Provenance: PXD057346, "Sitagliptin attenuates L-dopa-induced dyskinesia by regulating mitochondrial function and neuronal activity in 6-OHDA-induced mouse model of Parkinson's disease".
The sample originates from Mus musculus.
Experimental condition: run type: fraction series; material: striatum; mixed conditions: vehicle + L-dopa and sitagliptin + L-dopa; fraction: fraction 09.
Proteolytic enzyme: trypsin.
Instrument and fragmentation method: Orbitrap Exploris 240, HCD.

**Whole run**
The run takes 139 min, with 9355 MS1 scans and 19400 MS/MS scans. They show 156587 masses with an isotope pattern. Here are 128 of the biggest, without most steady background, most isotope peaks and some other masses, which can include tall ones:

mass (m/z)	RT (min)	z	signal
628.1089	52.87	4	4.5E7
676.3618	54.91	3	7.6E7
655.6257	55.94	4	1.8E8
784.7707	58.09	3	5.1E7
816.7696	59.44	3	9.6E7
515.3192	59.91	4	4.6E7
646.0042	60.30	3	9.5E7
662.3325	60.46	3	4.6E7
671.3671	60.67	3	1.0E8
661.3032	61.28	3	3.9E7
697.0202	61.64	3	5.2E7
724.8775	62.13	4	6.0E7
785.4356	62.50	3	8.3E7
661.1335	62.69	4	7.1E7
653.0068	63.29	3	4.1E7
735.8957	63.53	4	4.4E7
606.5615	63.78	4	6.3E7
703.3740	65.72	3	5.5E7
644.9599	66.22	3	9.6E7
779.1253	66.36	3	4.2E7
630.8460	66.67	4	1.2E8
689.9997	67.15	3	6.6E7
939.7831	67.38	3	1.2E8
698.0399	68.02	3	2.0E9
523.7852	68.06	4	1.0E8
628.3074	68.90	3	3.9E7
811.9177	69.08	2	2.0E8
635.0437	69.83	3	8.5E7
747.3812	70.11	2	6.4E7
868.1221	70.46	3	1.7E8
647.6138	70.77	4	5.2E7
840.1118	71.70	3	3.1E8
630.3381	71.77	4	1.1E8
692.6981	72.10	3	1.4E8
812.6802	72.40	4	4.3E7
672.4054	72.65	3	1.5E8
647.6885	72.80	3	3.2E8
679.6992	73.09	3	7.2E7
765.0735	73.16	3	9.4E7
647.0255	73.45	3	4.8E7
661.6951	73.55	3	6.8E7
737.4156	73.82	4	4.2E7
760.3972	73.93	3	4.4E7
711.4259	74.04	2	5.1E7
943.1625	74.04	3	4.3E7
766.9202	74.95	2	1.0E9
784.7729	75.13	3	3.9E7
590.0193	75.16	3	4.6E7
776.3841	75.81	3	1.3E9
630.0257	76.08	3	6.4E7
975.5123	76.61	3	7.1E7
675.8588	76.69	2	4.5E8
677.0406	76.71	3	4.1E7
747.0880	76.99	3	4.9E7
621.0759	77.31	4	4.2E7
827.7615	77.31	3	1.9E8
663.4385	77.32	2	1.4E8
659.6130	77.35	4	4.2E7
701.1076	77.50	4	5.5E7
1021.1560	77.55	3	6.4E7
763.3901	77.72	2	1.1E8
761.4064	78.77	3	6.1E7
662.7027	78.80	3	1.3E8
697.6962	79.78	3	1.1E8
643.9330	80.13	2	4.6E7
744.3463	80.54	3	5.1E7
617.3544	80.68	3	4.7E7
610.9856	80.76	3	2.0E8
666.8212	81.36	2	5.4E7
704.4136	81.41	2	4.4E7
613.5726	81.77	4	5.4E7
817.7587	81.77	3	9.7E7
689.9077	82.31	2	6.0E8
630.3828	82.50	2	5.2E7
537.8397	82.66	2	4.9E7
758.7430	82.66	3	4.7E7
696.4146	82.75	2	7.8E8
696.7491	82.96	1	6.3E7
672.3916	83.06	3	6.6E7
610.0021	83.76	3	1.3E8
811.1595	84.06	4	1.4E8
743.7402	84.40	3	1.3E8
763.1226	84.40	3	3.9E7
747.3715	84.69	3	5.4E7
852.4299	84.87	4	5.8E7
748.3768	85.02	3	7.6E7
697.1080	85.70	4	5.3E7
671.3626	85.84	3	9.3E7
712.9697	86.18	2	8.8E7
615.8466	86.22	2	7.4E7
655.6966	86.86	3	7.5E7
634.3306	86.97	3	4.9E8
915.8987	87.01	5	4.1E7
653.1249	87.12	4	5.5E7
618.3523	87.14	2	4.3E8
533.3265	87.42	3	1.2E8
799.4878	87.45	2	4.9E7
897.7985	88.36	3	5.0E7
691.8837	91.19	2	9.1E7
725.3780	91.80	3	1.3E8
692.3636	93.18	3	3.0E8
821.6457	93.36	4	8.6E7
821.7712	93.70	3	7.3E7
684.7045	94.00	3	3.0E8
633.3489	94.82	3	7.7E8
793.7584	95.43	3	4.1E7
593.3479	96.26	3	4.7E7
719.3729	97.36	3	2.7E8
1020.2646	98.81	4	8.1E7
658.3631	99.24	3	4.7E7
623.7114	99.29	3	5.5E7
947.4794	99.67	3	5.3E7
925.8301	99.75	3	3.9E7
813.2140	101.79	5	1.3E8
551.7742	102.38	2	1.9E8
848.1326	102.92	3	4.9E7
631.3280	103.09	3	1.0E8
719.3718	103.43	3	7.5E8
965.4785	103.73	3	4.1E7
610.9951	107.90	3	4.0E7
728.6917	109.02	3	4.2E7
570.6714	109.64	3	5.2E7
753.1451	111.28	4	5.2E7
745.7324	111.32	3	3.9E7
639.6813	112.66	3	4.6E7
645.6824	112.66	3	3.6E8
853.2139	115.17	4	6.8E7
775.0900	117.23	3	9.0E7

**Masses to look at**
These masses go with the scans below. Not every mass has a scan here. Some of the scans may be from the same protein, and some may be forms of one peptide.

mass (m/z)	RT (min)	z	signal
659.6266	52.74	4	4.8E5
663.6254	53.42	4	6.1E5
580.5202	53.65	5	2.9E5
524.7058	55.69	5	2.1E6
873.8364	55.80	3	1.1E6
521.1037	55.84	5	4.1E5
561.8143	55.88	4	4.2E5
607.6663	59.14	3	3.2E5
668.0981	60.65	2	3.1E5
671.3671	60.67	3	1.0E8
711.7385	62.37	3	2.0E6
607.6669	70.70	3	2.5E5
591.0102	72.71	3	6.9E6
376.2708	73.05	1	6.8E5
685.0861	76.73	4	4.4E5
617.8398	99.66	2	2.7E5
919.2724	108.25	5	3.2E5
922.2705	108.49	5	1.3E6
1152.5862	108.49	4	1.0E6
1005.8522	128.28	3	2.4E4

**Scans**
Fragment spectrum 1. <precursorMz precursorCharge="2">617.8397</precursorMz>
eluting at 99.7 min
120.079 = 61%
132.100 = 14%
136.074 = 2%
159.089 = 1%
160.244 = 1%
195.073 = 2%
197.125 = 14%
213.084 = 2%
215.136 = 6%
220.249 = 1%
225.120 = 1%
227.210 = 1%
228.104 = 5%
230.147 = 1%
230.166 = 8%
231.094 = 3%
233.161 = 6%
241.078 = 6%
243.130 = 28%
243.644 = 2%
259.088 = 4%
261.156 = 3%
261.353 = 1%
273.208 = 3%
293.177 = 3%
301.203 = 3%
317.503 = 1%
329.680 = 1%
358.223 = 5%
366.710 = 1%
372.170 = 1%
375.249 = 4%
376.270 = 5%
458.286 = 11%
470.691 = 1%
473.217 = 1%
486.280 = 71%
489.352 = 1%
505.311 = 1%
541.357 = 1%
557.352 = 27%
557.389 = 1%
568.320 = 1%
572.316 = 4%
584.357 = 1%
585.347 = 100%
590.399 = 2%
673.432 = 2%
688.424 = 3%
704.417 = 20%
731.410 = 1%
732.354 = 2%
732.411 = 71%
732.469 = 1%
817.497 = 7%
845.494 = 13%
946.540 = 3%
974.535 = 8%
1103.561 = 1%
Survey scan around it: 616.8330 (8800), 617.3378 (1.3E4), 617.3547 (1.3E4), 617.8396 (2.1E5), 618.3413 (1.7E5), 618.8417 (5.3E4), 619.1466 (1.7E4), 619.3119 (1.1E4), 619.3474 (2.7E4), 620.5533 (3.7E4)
Call: [+229.1629]-AGQVFLEEL
Certainty: high, 99%
Annotation: 132.100 = y1, 301.203 = b1, 358.223 = b2, 486.280 = b3, 585.347 = b4, 732.411 = b5, 845.494 = b6, 974.535 = b7, 243.130 = y2-H2O, 372.170 = y3-H2O, 568.320 = b4-NH3, 273.208 = a1, 458.286 = a3, 557.352 = a4, 704.417 = a5, 817.497 = a6, 946.540 = a7, 231.094 = int(EE-CO), 233.161 = int(FL-CO), 241.078 = int(EE-H2O), 259.088 = int(EE), 261.156 = int(FL), 120.079 = F immonium, 230.166 = tag ion

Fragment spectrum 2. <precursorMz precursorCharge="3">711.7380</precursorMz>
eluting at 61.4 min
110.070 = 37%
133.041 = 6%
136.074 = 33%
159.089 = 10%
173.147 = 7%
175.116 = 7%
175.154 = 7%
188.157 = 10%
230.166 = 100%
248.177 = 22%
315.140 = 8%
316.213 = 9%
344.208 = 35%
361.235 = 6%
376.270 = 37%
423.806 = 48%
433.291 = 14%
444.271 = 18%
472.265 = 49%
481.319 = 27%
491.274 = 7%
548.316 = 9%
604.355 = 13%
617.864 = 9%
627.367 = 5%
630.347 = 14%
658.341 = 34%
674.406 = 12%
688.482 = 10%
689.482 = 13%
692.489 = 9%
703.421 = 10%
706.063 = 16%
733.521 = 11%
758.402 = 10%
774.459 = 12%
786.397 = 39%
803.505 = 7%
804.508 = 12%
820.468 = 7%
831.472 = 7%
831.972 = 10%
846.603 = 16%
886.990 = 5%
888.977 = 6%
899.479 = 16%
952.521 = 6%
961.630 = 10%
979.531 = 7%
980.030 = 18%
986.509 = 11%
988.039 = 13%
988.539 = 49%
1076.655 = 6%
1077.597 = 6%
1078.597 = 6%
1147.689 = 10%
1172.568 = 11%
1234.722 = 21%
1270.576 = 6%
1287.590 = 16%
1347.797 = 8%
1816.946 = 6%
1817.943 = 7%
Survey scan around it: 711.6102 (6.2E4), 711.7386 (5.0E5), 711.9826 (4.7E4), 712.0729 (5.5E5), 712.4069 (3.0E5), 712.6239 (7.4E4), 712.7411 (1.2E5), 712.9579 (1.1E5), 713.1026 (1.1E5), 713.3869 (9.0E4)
Call: [+229.1629]-NQWQLSADDLK[+229.1629]K[+229.1629]
Certainty: high, 99%
Annotation: 376.270 = y1, 733.521 = y2, 846.603 = y3, 423.806 = y3^2+, 961.630 = y4, 481.319 = y4^2+, 1076.655 = y5, 1147.689 = y6, 1234.722 = y7, 617.864 = y7^2+, 1347.797 = y8, 674.406 = y8^2+, 831.472 = y10^2+, 344.208 = b1, 472.265 = b2, 658.341 = b3, 786.397 = b4, 899.479 = b5, 986.509 = b6, 1172.568 = b8, 1287.590 = b9, 886.990 = y11-NH3^2+, 1270.576 = b9-NH3, 316.213 = a1, 444.271 = a2, 630.347 = a3, 758.402 = a4, 706.063 = p-NH3^3+, 315.140 = int(QW), 159.089 = W immonium, 230.166 = tag ion, 831.972 = y10^2+ M+1

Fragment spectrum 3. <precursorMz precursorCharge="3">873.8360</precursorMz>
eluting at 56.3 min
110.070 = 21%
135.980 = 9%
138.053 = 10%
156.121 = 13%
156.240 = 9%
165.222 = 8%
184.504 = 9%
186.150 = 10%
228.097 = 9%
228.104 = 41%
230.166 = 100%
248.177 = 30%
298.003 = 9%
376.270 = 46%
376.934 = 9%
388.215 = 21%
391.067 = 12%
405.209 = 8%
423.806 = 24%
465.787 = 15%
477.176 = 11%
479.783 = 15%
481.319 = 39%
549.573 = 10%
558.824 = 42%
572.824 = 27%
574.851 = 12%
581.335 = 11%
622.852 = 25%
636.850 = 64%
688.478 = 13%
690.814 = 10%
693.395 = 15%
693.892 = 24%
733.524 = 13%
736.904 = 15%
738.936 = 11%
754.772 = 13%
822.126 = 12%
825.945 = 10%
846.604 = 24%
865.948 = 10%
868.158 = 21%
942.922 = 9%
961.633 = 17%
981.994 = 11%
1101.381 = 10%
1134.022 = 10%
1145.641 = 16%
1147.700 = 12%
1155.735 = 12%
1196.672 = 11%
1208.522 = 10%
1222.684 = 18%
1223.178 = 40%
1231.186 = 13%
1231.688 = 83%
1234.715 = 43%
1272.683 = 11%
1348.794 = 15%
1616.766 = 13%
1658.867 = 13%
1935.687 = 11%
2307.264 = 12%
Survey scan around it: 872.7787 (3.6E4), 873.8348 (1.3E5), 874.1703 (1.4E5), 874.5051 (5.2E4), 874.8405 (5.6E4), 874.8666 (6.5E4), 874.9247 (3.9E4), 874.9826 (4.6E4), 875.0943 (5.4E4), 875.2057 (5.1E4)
Compared with scan 2, the neutral mass is about 486.29 Da heavier. Recurring here: scan 2's y1, y2, y3, y3^2+, y4, y4^2+, y6 and y7. Moved by the same mass: that scan's b4 to 1272.683 (b6 here), b8 to 1658.867 (b10 here).
Call: [+229.1629]-EK[+229.1629]NQWQLSADDLK[+229.1629]K[+229.1629]
Certainty: high, 99%
Annotation: 376.270 = y1, 733.524 = y2, 846.604 = y3, 423.806 = y3^2+, 961.633 = y4, 481.319 = y4^2+, 1147.700 = y6, 1234.715 = y7, 479.783 = b4^2+, 572.824 = b5^2+, 1272.683 = b6, 636.850 = b6^2+, 693.395 = b7^2+, 736.904 = b8^2+, 1658.867 = b10, 868.158 = p-NH3^3+, 230.166 = tag ion, 693.892 = b7^2+ M+1

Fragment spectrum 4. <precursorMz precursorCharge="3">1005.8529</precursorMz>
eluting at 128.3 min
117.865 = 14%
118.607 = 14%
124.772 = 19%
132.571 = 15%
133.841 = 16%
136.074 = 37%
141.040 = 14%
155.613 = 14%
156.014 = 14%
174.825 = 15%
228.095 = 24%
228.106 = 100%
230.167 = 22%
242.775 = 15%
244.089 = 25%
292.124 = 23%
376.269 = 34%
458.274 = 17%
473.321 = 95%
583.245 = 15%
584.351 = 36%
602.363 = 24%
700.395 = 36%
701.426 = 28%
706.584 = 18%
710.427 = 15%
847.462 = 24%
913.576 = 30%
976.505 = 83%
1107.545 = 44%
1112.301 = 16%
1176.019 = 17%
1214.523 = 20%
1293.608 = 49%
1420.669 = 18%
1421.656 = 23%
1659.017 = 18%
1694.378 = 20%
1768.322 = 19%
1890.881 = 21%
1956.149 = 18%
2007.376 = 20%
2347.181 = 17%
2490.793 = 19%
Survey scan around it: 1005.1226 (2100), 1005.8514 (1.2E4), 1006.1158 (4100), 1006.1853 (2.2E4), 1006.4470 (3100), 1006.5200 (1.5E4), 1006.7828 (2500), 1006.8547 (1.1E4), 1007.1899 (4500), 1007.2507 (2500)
Call: [+229.1629]-LDQ[+0.9840]LFEMADQYQYQVVLVEPK[+229.1629]
Certainty: fairly high, 95%
Annotation: 376.269 = y1, 473.321 = y2, 602.363 = y3, 701.426 = y4, 913.576 = y6, 458.274 = b2, 700.395 = b4, 847.462 = b5, 976.505 = b6, 1107.545 = b7, 1293.608 = b9, 1421.656 = b10, 584.351 = y3-H2O, 244.089 = int(DQ), 292.124 = int(QY), 583.245 = int(QYQY), 136.074 = Y immonium, 230.167 = tag ion

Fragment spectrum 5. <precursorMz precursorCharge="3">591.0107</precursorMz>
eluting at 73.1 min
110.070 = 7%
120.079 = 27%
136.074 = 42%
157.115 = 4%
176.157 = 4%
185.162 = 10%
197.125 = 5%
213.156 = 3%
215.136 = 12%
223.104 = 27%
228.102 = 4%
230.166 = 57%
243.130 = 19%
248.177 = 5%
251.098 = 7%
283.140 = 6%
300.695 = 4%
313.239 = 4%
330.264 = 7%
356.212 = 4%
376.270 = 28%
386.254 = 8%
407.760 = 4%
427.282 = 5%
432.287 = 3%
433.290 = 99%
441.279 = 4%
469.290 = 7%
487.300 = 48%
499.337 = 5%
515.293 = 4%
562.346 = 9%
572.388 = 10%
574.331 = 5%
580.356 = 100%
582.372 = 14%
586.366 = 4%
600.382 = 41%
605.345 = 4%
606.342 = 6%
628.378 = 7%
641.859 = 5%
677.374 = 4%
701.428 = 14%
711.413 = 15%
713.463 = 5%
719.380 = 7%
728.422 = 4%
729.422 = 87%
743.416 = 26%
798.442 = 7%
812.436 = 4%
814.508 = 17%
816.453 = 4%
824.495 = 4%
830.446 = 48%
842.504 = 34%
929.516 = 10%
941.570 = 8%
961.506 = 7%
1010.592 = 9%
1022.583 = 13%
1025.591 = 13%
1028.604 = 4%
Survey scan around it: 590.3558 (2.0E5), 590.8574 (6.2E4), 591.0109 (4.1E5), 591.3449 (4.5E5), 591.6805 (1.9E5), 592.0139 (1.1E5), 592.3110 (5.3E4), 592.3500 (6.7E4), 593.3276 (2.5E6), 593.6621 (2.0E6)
Call: EK[+229.1629]LELVSYFGK[+229.1629]
Certainty: high, 99%
Annotation: 376.270 = y1, 433.290 = y2, 580.356 = y3, 743.416 = y4, 830.446 = y5, 929.516 = y6, 487.300 = b2, 600.382 = b3, 300.695 = b3^2+, 729.422 = b4, 842.504 = b5, 941.570 = b6, 1028.604 = b7, 562.346 = y3-H2O, 812.436 = y5-H2O, 469.290 = b2-H2O, 582.372 = b3-H2O, 711.413 = b4-H2O, 356.212 = b4-H2O^2+, 824.495 = b5-H2O, 1010.592 = b7-H2O, 572.388 = a3, 701.428 = a4, 814.508 = a5, 185.162 = int(LV-CO), 213.156 = int(LV), 215.136 = int(LE-CO), 223.104 = int(SY-CO), 243.130 = int(LE), 251.098 = int(SY), 713.463 = int(K[+229.1629]LEL), 120.079 = F immonium, 136.074 = Y immonium, 230.166 = tag ion

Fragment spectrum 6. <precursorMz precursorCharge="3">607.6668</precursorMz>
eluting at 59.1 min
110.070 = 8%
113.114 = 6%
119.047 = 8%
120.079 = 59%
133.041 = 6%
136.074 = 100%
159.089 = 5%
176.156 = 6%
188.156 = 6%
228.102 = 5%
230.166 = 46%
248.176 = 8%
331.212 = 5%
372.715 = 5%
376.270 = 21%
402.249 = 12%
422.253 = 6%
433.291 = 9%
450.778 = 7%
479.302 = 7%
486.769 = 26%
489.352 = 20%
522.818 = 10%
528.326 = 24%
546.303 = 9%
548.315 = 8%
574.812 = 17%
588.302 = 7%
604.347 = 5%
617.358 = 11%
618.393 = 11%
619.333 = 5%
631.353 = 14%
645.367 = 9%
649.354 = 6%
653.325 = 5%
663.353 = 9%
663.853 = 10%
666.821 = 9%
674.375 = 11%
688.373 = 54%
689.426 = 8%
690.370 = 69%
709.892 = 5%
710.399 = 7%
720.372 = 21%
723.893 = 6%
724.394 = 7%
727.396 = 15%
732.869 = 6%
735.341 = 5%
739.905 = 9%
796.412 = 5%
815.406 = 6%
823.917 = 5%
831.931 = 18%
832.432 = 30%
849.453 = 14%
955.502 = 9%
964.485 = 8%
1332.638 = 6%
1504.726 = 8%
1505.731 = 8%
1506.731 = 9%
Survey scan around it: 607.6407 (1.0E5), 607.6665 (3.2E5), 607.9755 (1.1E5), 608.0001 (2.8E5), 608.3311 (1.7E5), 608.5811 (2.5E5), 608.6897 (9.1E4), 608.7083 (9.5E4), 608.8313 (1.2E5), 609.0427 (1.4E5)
Call: [+229.1629]-TAWRLDC[+57.0215]AQ[+0.9840]LK[+229.1629]
Certainty: high, 99%
Annotation: 376.270 = y1, 489.352 = y2, 618.393 = y3, 689.426 = y4, 849.453 = y5, 964.485 = y6, 331.212 = b1, 402.249 = b2, 372.715 = b4^2+, 486.769 = b6^2+, 1332.638 = b9, 666.821 = b9^2+, 832.432 = y5-NH3, 727.396 = b4-NH3, 955.502 = b6-NH3, 133.041 = C(cam) immonium, 159.089 = W immonium, 230.166 = tag ion

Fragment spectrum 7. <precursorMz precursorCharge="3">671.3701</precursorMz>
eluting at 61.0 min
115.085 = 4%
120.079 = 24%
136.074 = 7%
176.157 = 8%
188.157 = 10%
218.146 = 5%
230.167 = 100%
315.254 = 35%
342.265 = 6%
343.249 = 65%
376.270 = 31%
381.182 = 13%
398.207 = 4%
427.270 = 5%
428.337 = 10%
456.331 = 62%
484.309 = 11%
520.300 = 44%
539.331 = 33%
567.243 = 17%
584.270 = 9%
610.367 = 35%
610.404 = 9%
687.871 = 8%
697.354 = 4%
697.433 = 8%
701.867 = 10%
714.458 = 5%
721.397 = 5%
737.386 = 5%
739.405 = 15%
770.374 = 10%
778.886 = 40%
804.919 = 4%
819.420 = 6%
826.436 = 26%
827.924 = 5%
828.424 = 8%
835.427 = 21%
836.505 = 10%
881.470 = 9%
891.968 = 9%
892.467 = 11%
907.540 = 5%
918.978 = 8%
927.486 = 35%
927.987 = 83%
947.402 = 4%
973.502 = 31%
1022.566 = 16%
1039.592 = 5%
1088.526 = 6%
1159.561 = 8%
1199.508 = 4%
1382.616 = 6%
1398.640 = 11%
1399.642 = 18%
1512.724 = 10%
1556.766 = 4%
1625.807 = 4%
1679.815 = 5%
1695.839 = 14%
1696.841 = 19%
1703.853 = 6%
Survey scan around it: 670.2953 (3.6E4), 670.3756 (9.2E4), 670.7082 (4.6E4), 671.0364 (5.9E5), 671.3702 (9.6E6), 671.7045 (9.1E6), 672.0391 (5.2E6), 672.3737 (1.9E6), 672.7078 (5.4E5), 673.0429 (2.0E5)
Call: [+229.1629]-IIPGSRADFSEAYK[+229.1629]
Certainty: high, 99%
Annotation: 376.270 = y1, 539.331 = y2, 610.367 = y3, 739.405 = y4, 826.436 = y5, 973.502 = y6, 1088.526 = y7, 1159.561 = y8, 1556.766 = y12, 778.886 = y12^2+, 835.427 = y13^2+, 343.249 = b1, 456.331 = b2, 610.404 = b4, 697.433 = b5, 427.270 = b6^2+, 1039.592 = b8, 520.300 = b8^2+, 701.867 = b11^2+, 737.386 = b12^2+, 721.397 = y4-H2O, 770.374 = y12-NH3^2+, 836.505 = b6-NH3, 907.540 = b7-NH3, 1022.566 = b8-NH3, 315.254 = a1, 428.337 = a2, 398.207 = int(PGSR), 584.270 = int(PGSRAD), 120.079 = F immonium, 136.074 = Y immonium, 230.167 = tag ion

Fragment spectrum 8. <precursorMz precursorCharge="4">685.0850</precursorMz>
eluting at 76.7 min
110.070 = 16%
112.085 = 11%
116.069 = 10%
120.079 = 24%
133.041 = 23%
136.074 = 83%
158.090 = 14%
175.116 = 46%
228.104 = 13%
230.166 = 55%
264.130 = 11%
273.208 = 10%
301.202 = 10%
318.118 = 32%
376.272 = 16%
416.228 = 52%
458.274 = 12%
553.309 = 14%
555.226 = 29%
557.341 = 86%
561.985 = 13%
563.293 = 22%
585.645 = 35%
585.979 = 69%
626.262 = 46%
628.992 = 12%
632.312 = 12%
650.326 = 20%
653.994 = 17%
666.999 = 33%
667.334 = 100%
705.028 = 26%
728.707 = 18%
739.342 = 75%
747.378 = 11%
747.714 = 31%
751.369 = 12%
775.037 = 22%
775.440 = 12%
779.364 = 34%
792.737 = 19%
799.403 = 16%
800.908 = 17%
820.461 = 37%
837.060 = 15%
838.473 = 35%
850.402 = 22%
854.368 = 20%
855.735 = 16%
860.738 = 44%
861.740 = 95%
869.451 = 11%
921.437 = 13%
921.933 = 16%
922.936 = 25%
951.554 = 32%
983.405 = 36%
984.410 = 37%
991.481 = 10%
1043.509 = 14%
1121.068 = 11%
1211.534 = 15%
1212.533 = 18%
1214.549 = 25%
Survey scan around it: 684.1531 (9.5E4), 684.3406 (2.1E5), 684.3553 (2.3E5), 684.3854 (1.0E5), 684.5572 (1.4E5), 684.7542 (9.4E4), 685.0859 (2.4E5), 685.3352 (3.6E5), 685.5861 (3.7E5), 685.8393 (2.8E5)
Call: [+229.1629]-ADFSEAYK[+229.1629]RLDEDLAGYC[+57.0215]R
Certainty: high, 99%
Annotation: 175.116 = y1, 555.226 = y4, 626.262 = y5, 739.342 = y6, 854.368 = y7, 983.405 = y8, 301.202 = b1, 416.228 = b2, 563.293 = b3, 650.326 = b4, 779.364 = b5, 850.402 = b6, 585.645 = b11^3+, 666.999 = b13^3+, 747.378 = b16^3+, 158.090 = y1-NH3, 318.118 = y2-NH3, 632.312 = b4-H2O, 869.451 = b11-NH3^2+, 991.481 = b13-NH3^2+, 273.208 = a1, 751.369 = a5, 112.085 = R-NH3 immonium, 120.079 = F immonium, 133.041 = C(cam) immonium, 136.074 = Y immonium, 230.166 = tag ion, 585.979 = b11^3+ M+1, 984.410 = y8 M+1

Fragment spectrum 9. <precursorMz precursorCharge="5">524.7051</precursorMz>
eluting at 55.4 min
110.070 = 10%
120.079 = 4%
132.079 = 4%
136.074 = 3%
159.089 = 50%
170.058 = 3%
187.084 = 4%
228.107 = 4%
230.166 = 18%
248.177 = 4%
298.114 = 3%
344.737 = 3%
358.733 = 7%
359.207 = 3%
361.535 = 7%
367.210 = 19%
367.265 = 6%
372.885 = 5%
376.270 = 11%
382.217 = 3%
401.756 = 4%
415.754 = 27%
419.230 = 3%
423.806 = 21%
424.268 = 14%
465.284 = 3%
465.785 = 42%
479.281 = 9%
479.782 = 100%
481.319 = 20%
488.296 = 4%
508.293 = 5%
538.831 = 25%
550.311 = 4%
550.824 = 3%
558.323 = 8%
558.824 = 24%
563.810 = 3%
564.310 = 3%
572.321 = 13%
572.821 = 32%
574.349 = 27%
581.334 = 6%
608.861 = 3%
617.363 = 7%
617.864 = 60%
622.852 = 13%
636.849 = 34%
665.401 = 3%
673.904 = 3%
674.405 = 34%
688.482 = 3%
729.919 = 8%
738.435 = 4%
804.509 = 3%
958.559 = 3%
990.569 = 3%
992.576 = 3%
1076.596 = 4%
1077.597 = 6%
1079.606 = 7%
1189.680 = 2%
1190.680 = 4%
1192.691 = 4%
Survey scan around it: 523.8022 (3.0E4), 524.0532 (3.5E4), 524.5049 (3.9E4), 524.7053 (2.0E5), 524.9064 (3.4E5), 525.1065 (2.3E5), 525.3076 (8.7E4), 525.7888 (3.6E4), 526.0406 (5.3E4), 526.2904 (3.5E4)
The same neutral mass as scan 3, in a different charge state. The peaks in common include scan 3's b4^2+, b5^2+, b6^2+, y1, y3^2+ and y4^2+.
Call: [+229.1629]-EK[+229.1629]NQWQLSADDLK[+229.1629]K[+229.1629]
Certainty: high, 99%
Annotation: 376.270 = y1, 367.265 = y2^2+, 423.806 = y3^2+, 481.319 = y4^2+, 538.831 = y5^2+, 574.349 = y6^2+, 617.864 = y7^2+, 674.405 = y8^2+, 738.435 = y9^2+, 359.207 = b1, 358.733 = b2^2+, 415.754 = b3^2+, 958.559 = b4, 479.782 = b4^2+, 572.821 = b5^2+, 636.849 = b6^2+, 608.861 = y7-H2O^2+, 665.401 = y8-H2O^2+, 729.919 = y9-NH3^2+, 563.810 = b5-H2O^2+, 564.310 = b5-NH3^2+, 159.089 = W immonium, 230.166 = tag ion

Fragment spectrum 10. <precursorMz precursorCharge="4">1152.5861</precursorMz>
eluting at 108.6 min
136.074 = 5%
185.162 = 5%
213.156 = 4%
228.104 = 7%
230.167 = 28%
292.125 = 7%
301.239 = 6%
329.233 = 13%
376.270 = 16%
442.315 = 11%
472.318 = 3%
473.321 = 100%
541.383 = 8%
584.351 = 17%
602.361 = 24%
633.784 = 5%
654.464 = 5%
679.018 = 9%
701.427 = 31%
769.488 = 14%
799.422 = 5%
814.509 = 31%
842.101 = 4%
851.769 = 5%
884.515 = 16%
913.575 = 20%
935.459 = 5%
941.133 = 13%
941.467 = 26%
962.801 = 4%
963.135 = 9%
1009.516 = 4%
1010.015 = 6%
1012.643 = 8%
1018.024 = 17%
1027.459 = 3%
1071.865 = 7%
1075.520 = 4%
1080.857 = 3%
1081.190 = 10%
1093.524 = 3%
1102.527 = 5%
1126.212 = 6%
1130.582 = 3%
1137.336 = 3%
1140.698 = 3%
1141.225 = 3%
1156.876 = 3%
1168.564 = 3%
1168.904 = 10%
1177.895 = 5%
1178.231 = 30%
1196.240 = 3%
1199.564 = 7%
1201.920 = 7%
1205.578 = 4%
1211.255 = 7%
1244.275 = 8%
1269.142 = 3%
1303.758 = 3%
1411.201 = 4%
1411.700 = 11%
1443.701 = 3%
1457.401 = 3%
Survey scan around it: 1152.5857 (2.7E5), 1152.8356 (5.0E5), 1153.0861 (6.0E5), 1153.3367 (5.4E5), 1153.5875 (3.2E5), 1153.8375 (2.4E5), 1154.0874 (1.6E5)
Relative to scan 4, the neutral mass is about 1591.78 Da heavier. The peaks in common include that scan's y1, y2, y3, y4 and y6.
Call: [+229.1629]-VLVLDDTNHERERLDQLFEM[+15.9949]ADQYQYQVVLVEPK[+229.1629]
Certainty: fairly high, 90%
Annotation: 376.270 = y1, 473.321 = y2, 602.361 = y3, 701.427 = y4, 814.509 = y5, 913.575 = y6, 1012.643 = y7, 1140.698 = y8, 1303.758 = y9, 329.233 = b1, 442.315 = b2, 541.383 = b3, 654.464 = b4, 769.488 = b5, 884.515 = b6, 1018.024 = b15^2+, 679.018 = b15^3+, 584.351 = y3-H2O, 1009.516 = b15-NH3^2+, 301.239 = a1, 185.162 = int(LV-CO), 213.156 = int(LV), 292.125 = int(QY), 136.074 = Y immonium, 230.167 = tag ion, 1010.015 = b15-NH3^2+ M+1

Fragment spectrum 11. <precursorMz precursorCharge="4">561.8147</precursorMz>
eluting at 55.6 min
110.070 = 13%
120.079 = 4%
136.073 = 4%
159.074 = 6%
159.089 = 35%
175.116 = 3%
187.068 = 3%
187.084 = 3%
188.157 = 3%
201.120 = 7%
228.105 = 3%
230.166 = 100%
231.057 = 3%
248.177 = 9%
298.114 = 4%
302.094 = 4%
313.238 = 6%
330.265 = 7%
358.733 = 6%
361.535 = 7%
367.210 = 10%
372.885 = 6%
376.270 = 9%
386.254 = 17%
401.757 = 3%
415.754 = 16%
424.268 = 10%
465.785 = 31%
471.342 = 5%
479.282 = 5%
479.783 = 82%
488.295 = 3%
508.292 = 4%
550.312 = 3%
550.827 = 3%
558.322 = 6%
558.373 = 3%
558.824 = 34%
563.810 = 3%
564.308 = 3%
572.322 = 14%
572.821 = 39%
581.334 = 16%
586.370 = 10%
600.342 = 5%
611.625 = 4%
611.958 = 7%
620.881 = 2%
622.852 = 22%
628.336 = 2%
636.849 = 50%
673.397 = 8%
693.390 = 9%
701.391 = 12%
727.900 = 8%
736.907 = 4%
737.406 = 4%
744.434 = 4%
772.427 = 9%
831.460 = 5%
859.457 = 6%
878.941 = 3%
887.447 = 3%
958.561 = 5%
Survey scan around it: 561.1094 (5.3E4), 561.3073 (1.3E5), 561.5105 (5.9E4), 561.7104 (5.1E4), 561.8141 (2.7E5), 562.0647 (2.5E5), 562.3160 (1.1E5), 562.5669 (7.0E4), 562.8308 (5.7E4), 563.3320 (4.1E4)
Call: unidentified

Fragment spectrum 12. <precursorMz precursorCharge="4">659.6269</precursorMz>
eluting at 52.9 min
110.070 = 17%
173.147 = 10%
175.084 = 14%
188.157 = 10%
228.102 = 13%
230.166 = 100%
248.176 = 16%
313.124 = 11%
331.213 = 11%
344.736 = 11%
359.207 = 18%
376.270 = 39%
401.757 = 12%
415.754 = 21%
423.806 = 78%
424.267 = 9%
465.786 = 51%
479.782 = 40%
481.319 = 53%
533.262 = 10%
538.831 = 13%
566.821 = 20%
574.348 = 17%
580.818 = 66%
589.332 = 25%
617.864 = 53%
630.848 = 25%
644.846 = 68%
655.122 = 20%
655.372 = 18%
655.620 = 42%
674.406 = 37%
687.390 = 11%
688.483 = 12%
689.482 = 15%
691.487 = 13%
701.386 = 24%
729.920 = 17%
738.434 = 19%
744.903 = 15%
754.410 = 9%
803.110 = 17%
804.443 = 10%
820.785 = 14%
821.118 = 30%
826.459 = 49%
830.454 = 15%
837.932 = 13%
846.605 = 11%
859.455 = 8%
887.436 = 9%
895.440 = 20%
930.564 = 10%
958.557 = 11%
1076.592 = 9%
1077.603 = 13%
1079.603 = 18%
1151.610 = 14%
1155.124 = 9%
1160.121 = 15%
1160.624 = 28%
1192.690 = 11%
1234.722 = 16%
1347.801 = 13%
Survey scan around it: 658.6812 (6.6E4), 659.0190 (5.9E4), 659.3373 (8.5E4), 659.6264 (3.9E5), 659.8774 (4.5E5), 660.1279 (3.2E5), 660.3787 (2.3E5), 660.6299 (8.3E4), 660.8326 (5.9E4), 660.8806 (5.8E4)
Compared with scan 9, this peptide measures about 15.99 Da heavier. Shared peaks include that scan's y1, y3^2+, y4^2+, y5^2+, y6^2+, y7^2+, y8^2+ and y9^2+. Shifted by that mass, divided by the ion's charge: scan 9's b5^2+ to 580.818, b6^2+ to 644.846.
Call: [+229.1629]-EK[+229.1629]NQW[+15.9949]QLSADDLK[+229.1629]K[+229.1629]
Certainty: fairly high, 90%
Annotation: 376.270 = y1, 846.605 = y3, 423.806 = y3^2+, 481.319 = y4^2+, 538.831 = y5^2+, 574.348 = y6^2+, 1234.722 = y7, 617.864 = y7^2+, 1347.801 = y8, 674.406 = y8^2+, 738.434 = y9^2+, 359.207 = b1, 415.754 = b3^2+, 958.557 = b4, 479.782 = b4^2+, 1160.624 = b5, 580.818 = b5^2+, 644.846 = b6^2+, 701.386 = b7^2+, 744.903 = b8^2+, 837.932 = b10^2+, 895.440 = b11^2+, 729.920 = y9-NH3^2+, 331.213 = a1, 930.564 = a4, 655.122 = p-H2O^4+, 655.372 = p-NH3^4+, 230.166 = tag ion, 655.620 = p-NH3^4+ M+1

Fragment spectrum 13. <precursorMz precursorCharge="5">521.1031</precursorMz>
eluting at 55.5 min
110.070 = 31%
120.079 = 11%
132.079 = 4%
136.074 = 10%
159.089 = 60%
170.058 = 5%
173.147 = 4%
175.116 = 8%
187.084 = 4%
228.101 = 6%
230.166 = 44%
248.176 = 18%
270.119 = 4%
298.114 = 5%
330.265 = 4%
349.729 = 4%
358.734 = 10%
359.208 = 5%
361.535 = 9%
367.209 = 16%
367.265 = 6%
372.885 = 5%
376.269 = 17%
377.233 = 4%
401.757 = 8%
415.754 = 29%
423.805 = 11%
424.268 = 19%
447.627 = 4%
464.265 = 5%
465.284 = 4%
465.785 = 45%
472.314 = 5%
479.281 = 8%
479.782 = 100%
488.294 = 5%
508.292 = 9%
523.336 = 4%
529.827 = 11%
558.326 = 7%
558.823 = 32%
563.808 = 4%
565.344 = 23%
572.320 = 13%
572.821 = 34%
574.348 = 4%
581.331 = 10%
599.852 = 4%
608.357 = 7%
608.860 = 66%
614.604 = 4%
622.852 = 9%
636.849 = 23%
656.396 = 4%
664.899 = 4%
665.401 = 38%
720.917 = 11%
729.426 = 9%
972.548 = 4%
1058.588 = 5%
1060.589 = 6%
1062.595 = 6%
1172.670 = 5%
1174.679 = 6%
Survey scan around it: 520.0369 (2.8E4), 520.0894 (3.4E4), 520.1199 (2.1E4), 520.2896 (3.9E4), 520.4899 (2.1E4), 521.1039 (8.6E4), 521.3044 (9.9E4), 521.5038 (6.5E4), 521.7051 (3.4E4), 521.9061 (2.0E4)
Relative to scan 3, the neutral mass is about 18.01 Da lighter. The peaks in common include scan 3's b4^2+, b5^2+, b6^2+, y1 and y3^2+. Shifted by that mass, divided by the ion's charge: scan 3's y4^2+ to 472.314.
Call: [+229.1629]-EK[+229.1629]NQWQLSADD[-18.0106]LK[+229.1629]K[+229.1629]
Certainty: medium, 80%
Alternatives: [+229.1629]-EK[+229.1629]NQWQLSAD[-18.0106]DLK[+229.1629]K[+229.1629] - very low, 5%
Annotation (top candidate): 376.269 = y1, 367.265 = y2^2+, 423.805 = y3^2+, 472.314 = y4^2+, 529.827 = y5^2+, 565.344 = y6^2+, 377.233 = y6^3+, 608.860 = y7^2+, 665.401 = y8^2+, 729.426 = y9^2+, 359.208 = b1, 358.734 = b2^2+, 415.754 = b3^2+, 479.782 = b4^2+, 572.821 = b5^2+, 636.849 = b6^2+, 599.852 = y7-H2O^2+, 656.396 = y8-H2O^2+, 720.917 = y9-NH3^2+, 349.729 = b2-H2O^2+, 159.089 = W immonium, 230.166 = tag ion

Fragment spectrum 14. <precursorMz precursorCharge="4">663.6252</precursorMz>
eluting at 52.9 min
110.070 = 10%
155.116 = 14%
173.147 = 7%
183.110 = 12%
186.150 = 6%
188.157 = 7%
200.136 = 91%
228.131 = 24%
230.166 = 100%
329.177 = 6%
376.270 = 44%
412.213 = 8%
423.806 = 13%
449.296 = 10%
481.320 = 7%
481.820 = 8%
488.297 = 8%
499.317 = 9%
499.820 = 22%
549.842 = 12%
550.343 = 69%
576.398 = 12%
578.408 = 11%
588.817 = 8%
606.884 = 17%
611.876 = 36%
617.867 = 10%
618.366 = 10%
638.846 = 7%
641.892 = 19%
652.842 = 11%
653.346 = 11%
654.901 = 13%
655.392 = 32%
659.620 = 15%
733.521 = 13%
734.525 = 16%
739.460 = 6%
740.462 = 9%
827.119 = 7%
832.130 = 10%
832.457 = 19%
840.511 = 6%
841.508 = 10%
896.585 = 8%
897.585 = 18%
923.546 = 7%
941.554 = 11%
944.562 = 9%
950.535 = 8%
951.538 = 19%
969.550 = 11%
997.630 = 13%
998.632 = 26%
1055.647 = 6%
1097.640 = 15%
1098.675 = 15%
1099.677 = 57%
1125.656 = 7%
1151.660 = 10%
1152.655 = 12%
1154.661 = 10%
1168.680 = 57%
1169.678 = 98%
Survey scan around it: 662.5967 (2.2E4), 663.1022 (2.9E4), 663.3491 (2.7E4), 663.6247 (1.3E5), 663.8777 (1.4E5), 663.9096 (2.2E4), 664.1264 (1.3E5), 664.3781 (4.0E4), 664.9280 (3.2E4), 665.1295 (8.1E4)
Call: [+229.1629]-EK[+229.1629]NQW[+31.9898]QLSADDLK[+229.1629]K[+229.1629]
Certainty: very low, 35%
Alternatives: other - medium, 65%
Annotation: 376.270 = y1, 733.521 = y2, 423.806 = y3^2+, 481.320 = y4^2+, 617.867 = y7^2+, 588.817 = b5^2+, 652.842 = b6^2+, 230.166 = tag ion, 481.820 = y4^2+ M+1, 618.366 = y7^2+ M+1, 653.346 = b6^2+ M+1

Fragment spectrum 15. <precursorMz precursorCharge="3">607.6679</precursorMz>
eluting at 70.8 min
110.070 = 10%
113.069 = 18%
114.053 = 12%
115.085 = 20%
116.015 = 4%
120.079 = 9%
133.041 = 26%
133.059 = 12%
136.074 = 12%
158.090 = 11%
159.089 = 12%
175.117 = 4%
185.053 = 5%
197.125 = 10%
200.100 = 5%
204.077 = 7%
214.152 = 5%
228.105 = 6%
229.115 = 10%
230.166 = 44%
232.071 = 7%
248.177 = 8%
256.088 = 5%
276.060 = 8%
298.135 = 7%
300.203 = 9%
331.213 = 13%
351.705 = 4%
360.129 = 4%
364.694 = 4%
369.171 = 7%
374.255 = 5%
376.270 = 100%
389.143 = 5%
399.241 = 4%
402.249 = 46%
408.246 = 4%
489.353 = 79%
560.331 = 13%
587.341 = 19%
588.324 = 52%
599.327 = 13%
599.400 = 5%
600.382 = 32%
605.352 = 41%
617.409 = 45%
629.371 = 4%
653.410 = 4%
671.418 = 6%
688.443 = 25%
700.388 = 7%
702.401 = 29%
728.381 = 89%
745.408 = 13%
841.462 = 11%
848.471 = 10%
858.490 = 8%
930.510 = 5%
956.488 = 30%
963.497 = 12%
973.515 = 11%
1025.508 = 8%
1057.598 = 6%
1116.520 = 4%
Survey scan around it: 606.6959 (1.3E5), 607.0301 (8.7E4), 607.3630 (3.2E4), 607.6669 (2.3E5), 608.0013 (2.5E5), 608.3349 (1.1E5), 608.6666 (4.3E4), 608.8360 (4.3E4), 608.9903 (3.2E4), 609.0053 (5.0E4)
Same precursor as scan 6, but 12 min later. A modification may sit on another residue here, which would move the fragments between the two sites. Recurring here: that scan's b1, b2, y1 and y2.
Call: [+229.1629]-TAWR[+0.9840]LDC[+57.0215]AQLK[+229.1629]
Certainty: fairly high, 90%
Annotation: 376.270 = y1, 489.353 = y2, 617.409 = y3, 688.443 = y4, 848.471 = y5, 963.497 = y6, 331.213 = b1, 402.249 = b2, 588.324 = b3, 745.408 = b4, 858.490 = b5, 973.515 = b6, 599.400 = y3-H2O, 600.382 = y3-NH3, 671.418 = y4-NH3, 728.381 = b4-NH3, 364.694 = b4-NH3^2+, 841.462 = b5-NH3, 956.488 = b6-NH3, 1116.520 = b7-NH3, 374.255 = a2, 560.331 = a3, 200.100 = int(AQ), 204.077 = int(C[+57.0215]A-CO), 229.115 = int(LD), 232.071 = int(C[+57.0215]A), 276.060 = int(DC[+57.0215]), 360.129 = int(C[+57.0215]AQ), 389.143 = int(LDC[+57.0215]), 133.041 = C(cam) immonium, 159.089 = W immonium, 230.166 = tag ion

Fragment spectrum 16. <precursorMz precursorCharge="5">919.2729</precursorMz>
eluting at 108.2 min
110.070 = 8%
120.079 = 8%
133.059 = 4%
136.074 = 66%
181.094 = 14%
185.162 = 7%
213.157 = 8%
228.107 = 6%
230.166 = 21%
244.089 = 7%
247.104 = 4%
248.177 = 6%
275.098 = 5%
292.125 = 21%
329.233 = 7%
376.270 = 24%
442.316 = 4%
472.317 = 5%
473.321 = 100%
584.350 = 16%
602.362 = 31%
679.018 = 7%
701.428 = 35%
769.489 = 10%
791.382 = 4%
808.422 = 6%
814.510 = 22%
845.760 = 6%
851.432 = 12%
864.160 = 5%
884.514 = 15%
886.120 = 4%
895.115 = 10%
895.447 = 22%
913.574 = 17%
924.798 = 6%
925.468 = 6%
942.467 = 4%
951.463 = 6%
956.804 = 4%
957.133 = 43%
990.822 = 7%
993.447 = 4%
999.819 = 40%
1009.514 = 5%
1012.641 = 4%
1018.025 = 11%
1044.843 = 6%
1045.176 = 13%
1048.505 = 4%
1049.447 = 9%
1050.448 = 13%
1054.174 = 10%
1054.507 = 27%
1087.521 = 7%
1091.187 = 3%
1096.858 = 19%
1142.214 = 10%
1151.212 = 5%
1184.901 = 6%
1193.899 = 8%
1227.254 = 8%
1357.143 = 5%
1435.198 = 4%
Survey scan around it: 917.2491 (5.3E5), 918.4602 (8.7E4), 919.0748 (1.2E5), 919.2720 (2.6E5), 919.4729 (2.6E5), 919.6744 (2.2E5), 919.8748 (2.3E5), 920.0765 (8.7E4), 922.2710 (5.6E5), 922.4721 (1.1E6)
Call: [+229.1629]-VLVLDDTNHERERLDQLFEMADQYQYQVVLVEPK[+229.1629] via the M+1 peak
Certainty: fairly high, 95%
Annotation: 376.270 = y1, 473.321 = y2, 602.362 = y3, 701.428 = y4, 814.510 = y5, 913.574 = y6, 1012.641 = y7, 329.233 = b1, 442.316 = b2, 769.489 = b5, 884.514 = b6, 1018.025 = b15^2+, 679.018 = b15^3+, 808.422 = b18^3+, 851.432 = b19^3+, 895.115 = b20^3+, 1435.198 = b22^2+, 957.133 = b22^3+, 999.819 = b23^3+, 1054.174 = b24^3+, 1096.858 = b25^3+, 1151.212 = b26^3+, 1193.899 = b27^3+, 584.350 = y3-H2O, 1009.514 = b15-NH3^2+, 185.162 = int(LV-CO), 213.157 = int(LV), 244.089 = int(DQ), 292.125 = int(QY), 110.070 = H immonium, 120.079 = F immonium, 136.074 = Y immonium, 230.166 = tag ion, 895.447 = b20^3+ M+1, 1054.507 = b24^3+ M+1

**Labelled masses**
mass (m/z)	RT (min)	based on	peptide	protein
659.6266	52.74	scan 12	[+229.1629]-EK[+229.1629]NQW[+15.9949]QLSADDLK[+229.1629]K[+229.1629]	Cnp
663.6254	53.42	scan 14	[+229.1629]-EK[+229.1629]NQW[+31.9898]QLSADDLK[+229.1629]K[+229.1629] (only a guess)	Cnp, if the peptide is right
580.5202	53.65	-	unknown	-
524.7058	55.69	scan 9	[+229.1629]-EK[+229.1629]NQWQLSADDLK[+229.1629]K[+229.1629]	Cnp
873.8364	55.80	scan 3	[+229.1629]-EK[+229.1629]NQWQLSADDLK[+229.1629]K[+229.1629]	Cnp
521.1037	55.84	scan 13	[+229.1629]-EK[+229.1629]NQWQLSADD[-18.0106]LK[+229.1629]K[+229.1629] (site uncertain)	Cnp
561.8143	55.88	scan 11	unknown	-
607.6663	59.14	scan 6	[+229.1629]-TAWRLDC[+57.0215]AQ[+0.9840]LK[+229.1629]	Cnp
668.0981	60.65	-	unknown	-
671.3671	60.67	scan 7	[+229.1629]-IIPGSRADFSEAYK[+229.1629]	Cnp
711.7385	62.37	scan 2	[+229.1629]-NQWQLSADDLK[+229.1629]K[+229.1629]	Cnp
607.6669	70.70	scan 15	[+229.1629]-TAWR[+0.9840]LDC[+57.0215]AQLK[+229.1629]	Cnp
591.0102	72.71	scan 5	EK[+229.1629]LELVSYFGK[+229.1629]	Cnp
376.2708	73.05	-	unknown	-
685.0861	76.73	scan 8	[+229.1629]-ADFSEAYK[+229.1629]RLDEDLAGYC[+57.0215]R	Cnp
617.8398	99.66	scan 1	[+229.1629]-AGQVFLEEL	Cnp
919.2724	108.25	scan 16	[+229.1629]-VLVLDDTNHERERLDQLFEMADQYQYQVVLVEPK[+229.1629] via the M+1 peak	Cnp
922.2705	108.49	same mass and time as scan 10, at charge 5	[+229.1629]-VLVLDDTNHERERLDQLFEM[+15.9949]ADQYQYQVVLVEPK[+229.1629]	Cnp
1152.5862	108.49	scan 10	[+229.1629]-VLVLDDTNHERERLDQLFEM[+15.9949]ADQYQYQVVLVEPK[+229.1629]	Cnp
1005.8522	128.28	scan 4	[+229.1629]-LDQ[+0.9840]LFEMADQYQYQVVLVEPK[+229.1629]	Cnp

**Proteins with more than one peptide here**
- Scans 1, 2, 3, 4, 5, 6, 7, 8, 9, 10, 12, 13, 15 and 16: 9 peptides of 2',3'-cyclic-nucleotide 3'-phosphodiesterase (Cnp, P16330). These scans cover residues 88-112, 117-175, 204-212 and 233-243 of its 420 residues. Scan 14 may belong here too.